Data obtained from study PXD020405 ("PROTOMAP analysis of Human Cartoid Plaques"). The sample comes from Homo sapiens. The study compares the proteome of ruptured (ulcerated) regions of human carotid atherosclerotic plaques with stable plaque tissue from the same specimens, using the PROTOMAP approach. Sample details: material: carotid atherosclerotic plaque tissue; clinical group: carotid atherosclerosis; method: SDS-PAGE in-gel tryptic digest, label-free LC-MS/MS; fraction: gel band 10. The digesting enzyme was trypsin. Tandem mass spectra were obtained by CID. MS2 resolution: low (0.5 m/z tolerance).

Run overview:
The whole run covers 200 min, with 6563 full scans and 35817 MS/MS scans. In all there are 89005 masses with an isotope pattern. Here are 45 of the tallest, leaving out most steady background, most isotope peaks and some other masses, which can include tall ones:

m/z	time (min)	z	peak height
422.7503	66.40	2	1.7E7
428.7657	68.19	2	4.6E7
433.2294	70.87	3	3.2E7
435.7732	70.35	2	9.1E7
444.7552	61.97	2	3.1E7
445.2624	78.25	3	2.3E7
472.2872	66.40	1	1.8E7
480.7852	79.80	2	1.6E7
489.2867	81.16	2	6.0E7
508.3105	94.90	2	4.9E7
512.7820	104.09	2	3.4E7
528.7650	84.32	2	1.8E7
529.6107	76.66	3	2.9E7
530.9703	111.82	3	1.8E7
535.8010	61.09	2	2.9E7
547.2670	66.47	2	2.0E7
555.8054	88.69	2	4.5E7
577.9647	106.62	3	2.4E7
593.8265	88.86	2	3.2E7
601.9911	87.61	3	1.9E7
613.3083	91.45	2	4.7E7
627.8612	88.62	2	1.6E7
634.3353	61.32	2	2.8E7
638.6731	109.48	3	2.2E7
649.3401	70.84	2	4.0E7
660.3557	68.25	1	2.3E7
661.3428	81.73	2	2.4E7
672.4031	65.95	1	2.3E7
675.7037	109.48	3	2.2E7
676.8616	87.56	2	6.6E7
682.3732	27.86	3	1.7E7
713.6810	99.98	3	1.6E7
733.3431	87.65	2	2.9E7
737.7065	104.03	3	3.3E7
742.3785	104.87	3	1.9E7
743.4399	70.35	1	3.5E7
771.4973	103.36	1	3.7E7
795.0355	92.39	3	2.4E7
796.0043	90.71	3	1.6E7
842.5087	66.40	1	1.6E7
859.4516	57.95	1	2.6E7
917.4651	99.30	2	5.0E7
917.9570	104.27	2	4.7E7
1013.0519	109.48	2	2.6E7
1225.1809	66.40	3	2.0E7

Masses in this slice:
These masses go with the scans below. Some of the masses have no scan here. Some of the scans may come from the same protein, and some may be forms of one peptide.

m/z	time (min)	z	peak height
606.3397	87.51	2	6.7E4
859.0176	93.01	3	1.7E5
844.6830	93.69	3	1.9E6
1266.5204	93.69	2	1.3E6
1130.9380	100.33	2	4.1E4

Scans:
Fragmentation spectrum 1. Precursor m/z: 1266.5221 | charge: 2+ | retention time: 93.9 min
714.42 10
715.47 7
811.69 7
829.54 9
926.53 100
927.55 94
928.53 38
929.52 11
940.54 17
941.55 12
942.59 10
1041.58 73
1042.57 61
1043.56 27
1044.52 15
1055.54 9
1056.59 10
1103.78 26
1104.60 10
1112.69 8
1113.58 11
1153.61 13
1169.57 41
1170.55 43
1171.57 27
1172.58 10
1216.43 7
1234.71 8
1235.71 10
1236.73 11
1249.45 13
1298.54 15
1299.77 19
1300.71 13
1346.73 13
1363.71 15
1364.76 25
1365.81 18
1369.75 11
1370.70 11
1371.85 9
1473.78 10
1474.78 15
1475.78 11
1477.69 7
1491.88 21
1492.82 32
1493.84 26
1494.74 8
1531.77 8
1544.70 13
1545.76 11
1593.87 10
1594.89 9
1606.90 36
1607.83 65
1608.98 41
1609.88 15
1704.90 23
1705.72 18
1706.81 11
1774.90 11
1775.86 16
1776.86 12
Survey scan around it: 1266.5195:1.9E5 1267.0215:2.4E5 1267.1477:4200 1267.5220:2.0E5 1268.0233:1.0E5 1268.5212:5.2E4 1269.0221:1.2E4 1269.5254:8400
Sequences that fit: {"EVVSLTEAC(cam)C(pam)AEGADPDC(cam)YDTR": 0.35, "something else": 0.65}
Protein: Vitamin D-binding protein (GC, P02774), if the peptide is right
Marked peaks:
y(5)	714.42
b(8)-H2O	811.69
b(8) or y(6)	829.54
y(7)	926.53
y(8)	1041.58
y(8) iso1	1042.57
y(9)	1112.69
y(10)	1169.57
b(11)	1234.71
y(11)	1298.54
b(12)	1363.71
y(12)	1369.75
y(12) iso1	1370.70
b(14)-H2O	1473.78
b(14)	1491.88
b(15)	1606.90
y(15)	1774.90

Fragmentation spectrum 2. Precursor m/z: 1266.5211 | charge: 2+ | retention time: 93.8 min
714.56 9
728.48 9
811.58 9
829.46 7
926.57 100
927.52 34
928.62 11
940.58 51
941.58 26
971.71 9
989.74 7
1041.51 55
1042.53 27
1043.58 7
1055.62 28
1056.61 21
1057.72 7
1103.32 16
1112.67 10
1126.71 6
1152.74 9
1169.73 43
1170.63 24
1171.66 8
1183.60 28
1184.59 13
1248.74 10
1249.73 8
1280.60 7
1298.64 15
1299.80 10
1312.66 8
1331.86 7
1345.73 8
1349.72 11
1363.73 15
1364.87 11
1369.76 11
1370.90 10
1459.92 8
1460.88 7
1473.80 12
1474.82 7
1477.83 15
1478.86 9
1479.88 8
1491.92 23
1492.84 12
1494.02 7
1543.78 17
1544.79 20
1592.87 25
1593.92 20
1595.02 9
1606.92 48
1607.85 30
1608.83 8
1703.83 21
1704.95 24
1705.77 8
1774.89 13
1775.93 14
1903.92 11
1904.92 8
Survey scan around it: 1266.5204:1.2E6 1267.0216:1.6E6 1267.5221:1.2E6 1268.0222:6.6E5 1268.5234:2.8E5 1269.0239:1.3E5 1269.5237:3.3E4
Sequences that fit: {"EVVSLTEAC(cam)C(pam)AEGADPDC(cam)YDTR": 0.90}
Protein: Vitamin D-binding protein (GC, P02774)
Marked peaks:
y(5)	714.56
b(8)-H2O or y(6)-H2O	811.58
y(6)	829.46
y(7)	926.57
y(7) iso1	927.52
b(9)-H2O	971.71
b(9)	989.74
y(8)	1041.51
y(8) iso1	1042.53
y(19)^2	1103.32
y(9)	1112.67
y(20)^2 or y(10)-NH3	1152.74
y(10)	1169.73
y(10) iso1	1170.63
y(11)-H2O	1280.60
y(11)	1298.64
y(11) iso1	1299.80
b(12)-H2O	1345.73
b(12)	1363.73
b(12) iso1	1364.87
y(12)	1369.76
y(12) iso1	1370.90
b(14)-H2O	1473.80
b(14)-H2O iso1	1474.82
b(14)	1491.92
b(14) iso1	1492.84
y(13)	1543.78
y(13) iso1	1544.79
b(15)	1606.92
b(15) iso1	1607.85
y(14) or b(16)	1703.83
y(15)	1774.89
y(15) iso1	1775.93
y(16)	1903.92
y(16) iso1	1904.92

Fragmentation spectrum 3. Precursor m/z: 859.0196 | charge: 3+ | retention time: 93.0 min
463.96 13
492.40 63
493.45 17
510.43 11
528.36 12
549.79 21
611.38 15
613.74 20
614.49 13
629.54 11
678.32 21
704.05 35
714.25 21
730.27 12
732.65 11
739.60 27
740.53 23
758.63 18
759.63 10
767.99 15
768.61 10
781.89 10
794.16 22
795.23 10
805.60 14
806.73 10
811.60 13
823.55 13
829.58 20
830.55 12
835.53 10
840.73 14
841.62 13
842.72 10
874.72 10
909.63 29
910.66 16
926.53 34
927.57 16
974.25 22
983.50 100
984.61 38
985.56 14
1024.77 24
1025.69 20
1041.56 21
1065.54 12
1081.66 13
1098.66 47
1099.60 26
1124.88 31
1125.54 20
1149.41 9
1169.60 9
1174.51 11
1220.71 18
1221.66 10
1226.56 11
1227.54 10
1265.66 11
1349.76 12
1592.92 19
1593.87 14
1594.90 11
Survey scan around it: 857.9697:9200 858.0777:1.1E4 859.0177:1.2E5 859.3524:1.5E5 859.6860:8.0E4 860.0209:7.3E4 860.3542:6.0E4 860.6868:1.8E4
Sequences that fit: {"EVVSLTEAC(cam)C(cam)AEGADPD(cam)C(cam)YDTR": 0.55, "EVVSLTEAC(cam)C(cam)AEGADPDC(cam)YD(cam)TR": 0.15, "something else": 0.30}
Protein: Vitamin D-binding protein (GC, P02774), if the peptide is right
Marked peaks, assuming the first:
y(7)^2	492.40
b(5)-H2O	510.43
b(5)	528.36
b(6)	629.54
y(11)^2	678.32
b(13)^2	704.05
y(12)^2 or y(5)	714.25
b(14)^2	739.60
b(7)	758.63
b(7) iso1	759.63
y(13)^2	794.16
b(8)-H2O	811.60
b(8)	829.58
b(8) iso1	830.55
y(15)^2	909.63
y(16)^2	974.25
y(7)	983.50
y(7) iso1	984.61
y(17)^2	1024.77
y(8)	1098.66
y(8) iso1	1099.60
y(19)^2	1124.88
y(9)	1169.60
b(11)	1220.71
b(11) iso1	1221.66
y(10)	1226.56
y(10) iso1	1227.54
b(12)	1349.76
b(15)	1592.92
b(15) iso1	1593.87

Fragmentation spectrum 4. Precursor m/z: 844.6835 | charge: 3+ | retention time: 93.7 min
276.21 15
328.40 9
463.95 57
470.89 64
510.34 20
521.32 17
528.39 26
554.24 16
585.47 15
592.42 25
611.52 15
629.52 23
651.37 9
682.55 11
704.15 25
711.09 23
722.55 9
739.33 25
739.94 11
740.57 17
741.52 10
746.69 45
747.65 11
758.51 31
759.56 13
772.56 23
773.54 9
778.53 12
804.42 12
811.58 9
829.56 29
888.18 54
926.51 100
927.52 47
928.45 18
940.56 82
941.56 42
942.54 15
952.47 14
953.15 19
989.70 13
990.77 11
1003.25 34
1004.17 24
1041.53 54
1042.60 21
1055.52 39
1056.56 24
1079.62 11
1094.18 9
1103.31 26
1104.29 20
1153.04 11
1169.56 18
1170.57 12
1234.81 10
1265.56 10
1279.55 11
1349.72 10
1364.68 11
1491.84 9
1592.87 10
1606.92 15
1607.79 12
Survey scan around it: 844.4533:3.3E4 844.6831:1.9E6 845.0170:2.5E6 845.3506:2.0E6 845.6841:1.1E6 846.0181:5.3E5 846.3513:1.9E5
The same neutral mass as scan 2, at another charge and at about the same time. Recurring here: scan 2's b(14), b(15), y(7), y(8), y(10) and y(19)^2.
Sequences that fit: {"EVVSLTEAC(cam)C(pam)AEGADPDC(cam)YDTR": 0.70, "something else": 0.30}
Protein: Vitamin D-binding protein (GC, P02774), if the peptide is right
Marked peaks:
y(2)	276.21
b(3)	328.40
y(7)^2	463.95
b(5)-H2O	510.34
y(8)^2	521.32
b(5)	528.39
y(4)	554.24
y(10)^2	585.47
b(6)-H2O	611.52
b(6)	629.52
b(12)^2	682.55
b(13)^2	711.09
b(14)^2	746.69
b(7)	758.51
b(7) iso1	759.56
y(13)^2	772.56
b(8)-H2O	811.58
b(8)	829.56
y(15)^2	888.18
y(7)	926.51
y(7) iso1	927.52
y(16)^2	952.47
y(17)^2	1003.25
y(8)	1041.53
y(8) iso1	1042.60
y(19)-H2O^2	1094.18
y(19)^2	1103.31
y(10)	1169.56
y(10) iso1	1170.57
b(11)	1234.81
b(14)	1491.84
b(15)	1606.92
b(15) iso1	1607.79

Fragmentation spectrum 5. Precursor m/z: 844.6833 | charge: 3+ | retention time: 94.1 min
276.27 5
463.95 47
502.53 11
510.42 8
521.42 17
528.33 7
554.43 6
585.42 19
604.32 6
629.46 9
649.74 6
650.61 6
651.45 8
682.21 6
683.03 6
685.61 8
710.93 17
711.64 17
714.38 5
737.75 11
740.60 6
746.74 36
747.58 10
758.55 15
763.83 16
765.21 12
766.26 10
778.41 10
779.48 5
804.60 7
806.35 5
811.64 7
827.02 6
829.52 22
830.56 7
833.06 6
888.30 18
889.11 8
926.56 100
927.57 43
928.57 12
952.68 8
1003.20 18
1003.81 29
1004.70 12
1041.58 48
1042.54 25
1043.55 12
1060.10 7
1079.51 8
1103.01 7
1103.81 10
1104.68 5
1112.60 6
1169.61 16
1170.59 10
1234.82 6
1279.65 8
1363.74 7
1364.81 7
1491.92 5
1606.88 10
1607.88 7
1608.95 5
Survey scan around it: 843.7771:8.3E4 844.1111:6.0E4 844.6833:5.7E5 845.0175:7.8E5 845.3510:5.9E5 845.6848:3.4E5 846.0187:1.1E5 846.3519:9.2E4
Same neutral mass as scan 2, at another charge and at about the same time. A modification may sit on another residue here, which would move the fragments between the two sites. The peaks in common include scan 2's b(15), y(5), y(6), y(7), y(8), y(9), y(10) and y(19)^2.
Sequences that fit: {"EVVSLTEAC(pam)C(cam)AEGADPDC(cam)YDTR": 0.75, "something else": 0.25}
Protein: Vitamin D-binding protein (GC, P02774), if the peptide is right
Marked peaks:
y(2)	276.27
y(7)^2	463.95
b(9)^2	502.53
b(5)-H2O	510.42
y(8)^2	521.42
b(5)	528.33
y(4)	554.43
y(10)^2	585.42
b(6)	629.46
y(12)^2	685.61
b(13)^2	710.93
y(5)	714.38
b(14)-H2O^2	737.75
b(7)-H2O	740.60
b(14)^2	746.74
b(7)	758.55
y(13)^2	765.21
b(8)-H2O	811.64
y(6)	829.52
y(6) iso1	830.56
y(15)^2	888.30
y(7)	926.56
y(7) iso1	927.57
y(16)^2	952.68
y(17)^2	1003.20
y(8)	1041.58
y(8) iso1	1042.54
y(19)^2	1103.01
y(9)	1112.60
y(10)	1169.61
y(10) iso1	1170.59
b(11)	1234.82
b(12)	1363.74
b(12) iso1	1364.81
b(14)	1491.92
b(15)	1606.88
b(15) iso1	1607.88

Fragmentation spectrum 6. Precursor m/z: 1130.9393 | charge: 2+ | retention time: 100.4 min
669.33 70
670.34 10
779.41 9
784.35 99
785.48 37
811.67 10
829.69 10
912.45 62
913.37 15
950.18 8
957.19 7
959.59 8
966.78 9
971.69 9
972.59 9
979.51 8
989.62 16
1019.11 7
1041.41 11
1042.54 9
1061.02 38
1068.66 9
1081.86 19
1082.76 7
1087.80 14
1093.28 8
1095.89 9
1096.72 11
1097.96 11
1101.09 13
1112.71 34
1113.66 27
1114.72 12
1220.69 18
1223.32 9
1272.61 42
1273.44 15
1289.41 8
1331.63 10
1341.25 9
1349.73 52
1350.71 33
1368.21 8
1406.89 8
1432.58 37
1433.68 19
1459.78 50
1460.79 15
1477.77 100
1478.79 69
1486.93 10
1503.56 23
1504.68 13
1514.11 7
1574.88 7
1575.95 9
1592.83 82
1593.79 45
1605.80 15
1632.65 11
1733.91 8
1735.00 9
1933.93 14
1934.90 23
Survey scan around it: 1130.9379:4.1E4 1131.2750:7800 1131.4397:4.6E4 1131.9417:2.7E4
Compared with scan 2, this peptide measures about 271.16 Da lighter. The peaks in common include scan 2's b(9). Moved by the same mass: scan 2's b(14) to 1220.69 (b(11) here), y(13) to 1272.61 (y(11) here), y(15) to 1503.56 (y(13) here), y(16) to 1632.65 (y(14) here).
Sequences that fit: {"EVVSLTEAC(cam)C(cam)AEGADPDC(cam)YD": 0.99}
Protein: Vitamin D-binding protein (GC, P02774)
Marked peaks:
y(5)	669.33
y(5) iso1	670.34
y(6)	784.35
y(6) iso1	785.48
b(8)-H2O	811.67
b(8)	829.69
y(8)	912.45
y(8) iso1	913.37
b(9)-H2O	971.69
b(9)	989.62
y(9)	1041.41
y(9) iso1	1042.54
y(10)	1112.71
y(10) iso1	1113.66
b(11)	1220.69
y(11)	1272.61
y(11) iso1	1273.44
b(12)-H2O	1331.63
b(12)	1349.73
b(12) iso1	1350.71
b(13)	1406.89
y(12)	1432.58
y(12) iso1	1433.68
b(14)-H2O	1459.78
b(14)-H2O iso1	1460.79
b(14)	1477.77
b(14) iso1	1478.79
y(13)	1503.56
y(13) iso1	1504.68
b(15)-H2O	1574.88
b(15)-H2O iso1	1575.95
b(15)	1592.83
b(15) iso1	1593.79
y(14)	1632.65
y(15)	1733.91
y(15) iso1	1735.00
y(17)	1933.93

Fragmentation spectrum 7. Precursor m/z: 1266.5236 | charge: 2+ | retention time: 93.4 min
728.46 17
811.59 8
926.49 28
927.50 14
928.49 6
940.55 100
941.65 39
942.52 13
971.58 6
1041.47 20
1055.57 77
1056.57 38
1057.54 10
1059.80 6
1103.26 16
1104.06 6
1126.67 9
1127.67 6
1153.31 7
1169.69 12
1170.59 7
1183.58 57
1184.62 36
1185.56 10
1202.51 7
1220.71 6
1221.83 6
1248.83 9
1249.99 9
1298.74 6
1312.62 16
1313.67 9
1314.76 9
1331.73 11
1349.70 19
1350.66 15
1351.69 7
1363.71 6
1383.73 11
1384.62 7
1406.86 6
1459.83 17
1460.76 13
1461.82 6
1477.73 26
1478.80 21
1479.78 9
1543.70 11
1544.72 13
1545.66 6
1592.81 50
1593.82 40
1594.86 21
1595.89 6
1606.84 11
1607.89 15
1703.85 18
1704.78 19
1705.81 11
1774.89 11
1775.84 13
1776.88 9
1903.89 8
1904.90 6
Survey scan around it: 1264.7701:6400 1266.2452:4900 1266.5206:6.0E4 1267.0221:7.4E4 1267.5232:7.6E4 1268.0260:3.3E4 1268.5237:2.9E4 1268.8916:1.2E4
Same precursor as scan 2 and at about the same time. A modification may sit on another residue here, which would move the fragments between the two sites. Recurring here: scan 2's y(13), y(15), y(16) and y(19)^2.
Sequences that fit: {"EVVSLTEAC(cam)C(cam)AEGADPDC(pam)YDTR": 0.70, "something else": 0.30}
Protein: Vitamin D-binding protein (GC, P02774), if the peptide is right
Marked peaks:
y(5)	728.46
b(8)-H2O	811.59
y(7)	940.55
y(7) iso1	941.65
b(9)-H2O	971.58
y(8)	1055.57
y(8) iso1	1056.57
y(18)^2	1059.80
y(19)^2	1103.26
y(9)	1126.67
y(9) iso1	1127.67
y(10)	1183.58
y(10) iso1	1184.62
b(11)	1220.71
b(11) iso1	1221.83
y(11)	1312.62
y(11) iso1	1313.67
b(12)-H2O	1331.73
b(12)	1349.70
b(12) iso1	1350.66
y(12)	1383.73
y(12) iso1	1384.62
b(13)	1406.86
b(14)-H2O	1459.83
b(14)-H2O iso1	1460.76
b(14)	1477.73
b(14) iso1	1478.80
y(13)	1543.70
y(13) iso1	1544.72
b(15)	1592.81
b(15) iso1	1593.82
y(14)	1703.85
y(14) iso1	1704.78
y(15)	1774.89
y(15) iso1	1775.84
y(16)	1903.89
y(16) iso1	1904.90

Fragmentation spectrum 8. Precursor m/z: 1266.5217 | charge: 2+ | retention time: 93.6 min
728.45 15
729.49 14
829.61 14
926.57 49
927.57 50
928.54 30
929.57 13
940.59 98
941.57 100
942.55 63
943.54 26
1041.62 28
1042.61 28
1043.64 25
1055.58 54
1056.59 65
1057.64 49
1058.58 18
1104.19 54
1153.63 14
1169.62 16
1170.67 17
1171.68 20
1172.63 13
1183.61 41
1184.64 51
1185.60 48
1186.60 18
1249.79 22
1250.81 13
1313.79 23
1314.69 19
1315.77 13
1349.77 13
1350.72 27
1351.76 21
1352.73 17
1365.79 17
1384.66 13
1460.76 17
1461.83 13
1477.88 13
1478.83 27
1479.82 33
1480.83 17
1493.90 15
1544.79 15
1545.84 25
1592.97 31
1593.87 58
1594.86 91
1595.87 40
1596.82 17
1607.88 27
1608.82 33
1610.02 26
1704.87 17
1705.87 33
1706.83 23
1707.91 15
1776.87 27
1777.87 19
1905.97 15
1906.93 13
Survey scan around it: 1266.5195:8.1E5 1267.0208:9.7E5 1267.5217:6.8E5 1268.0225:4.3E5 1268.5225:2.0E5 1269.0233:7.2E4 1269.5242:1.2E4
Sequences that fit: {"EVVSLTEAC(cam)C(cam)AEGADPDC(pam)YDTR": 0.35, "something else": 0.65}
Protein: Vitamin D-binding protein (GC, P02774), if the peptide is right
Marked peaks:
y(5)	728.45
b(8)	829.61
y(7)	940.59
y(8)	1055.58
y(10)	1183.61
b(12)	1349.77
y(12)-H2O	1365.79
b(14)	1477.88
b(15)	1592.97

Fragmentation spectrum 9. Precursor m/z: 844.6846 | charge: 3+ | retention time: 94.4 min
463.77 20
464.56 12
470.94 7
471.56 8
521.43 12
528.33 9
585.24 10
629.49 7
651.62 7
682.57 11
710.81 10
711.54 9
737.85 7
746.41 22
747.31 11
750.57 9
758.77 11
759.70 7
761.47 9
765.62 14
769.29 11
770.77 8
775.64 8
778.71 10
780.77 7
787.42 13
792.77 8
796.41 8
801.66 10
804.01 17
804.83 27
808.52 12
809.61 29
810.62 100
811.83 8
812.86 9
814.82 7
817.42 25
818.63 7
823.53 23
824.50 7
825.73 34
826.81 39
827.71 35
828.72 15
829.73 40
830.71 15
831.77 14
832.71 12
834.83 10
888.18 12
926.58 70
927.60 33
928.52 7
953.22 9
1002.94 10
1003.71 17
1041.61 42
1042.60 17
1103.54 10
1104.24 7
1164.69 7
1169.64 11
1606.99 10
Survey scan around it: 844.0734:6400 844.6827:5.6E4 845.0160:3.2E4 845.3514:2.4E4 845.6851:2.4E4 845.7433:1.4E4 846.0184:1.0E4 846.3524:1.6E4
Sequences that fit: {"EVVSLTEAC(pam)C(cam)AEGADPDC(cam)YDTR": 0.40, "something else": 0.60}
Protein: Vitamin D-binding protein (GC, P02774), if the peptide is right
Marked peaks:
y(8)^2	521.43
b(6)	629.49
b(12)^2	682.57
b(14)^2	746.41
y(13)^2	765.62
a(8)	801.66
b(15)^2	804.01
b(8)	829.73
b(8) iso1	830.71
y(15)^2	888.18
y(7)	926.58
y(7) iso1	927.60
y(17)^2	1002.94
b(9)	1003.71
y(8)	1041.61
y(8) iso1	1042.60
y(10)	1169.64
b(15)	1606.99

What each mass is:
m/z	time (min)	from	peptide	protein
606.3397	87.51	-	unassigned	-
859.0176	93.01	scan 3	EVVSLTEAC(cam)C(cam)AEGADPD(cam)C(cam)YDTR (uncertain)	GC, if the peptide is right
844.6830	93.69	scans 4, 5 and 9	EVVSLTEAC(pam)C(cam)AEGADPDC(cam)YDTR (uncertain)	GC, if the peptide is right
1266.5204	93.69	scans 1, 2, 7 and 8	EVVSLTEAC(cam)C(pam)AEGADPDC(cam)YDTR	GC
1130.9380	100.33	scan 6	EVVSLTEAC(cam)C(cam)AEGADPDC(cam)YD	GC

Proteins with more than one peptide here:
- Scans 2 and 6: 2 peptides of Vitamin D-binding protein (GC, P02774). These scans cover residues 66-87 of its 474 residues. Scans 1, 3, 4, 5, 7, 8 and 9 may belong here too.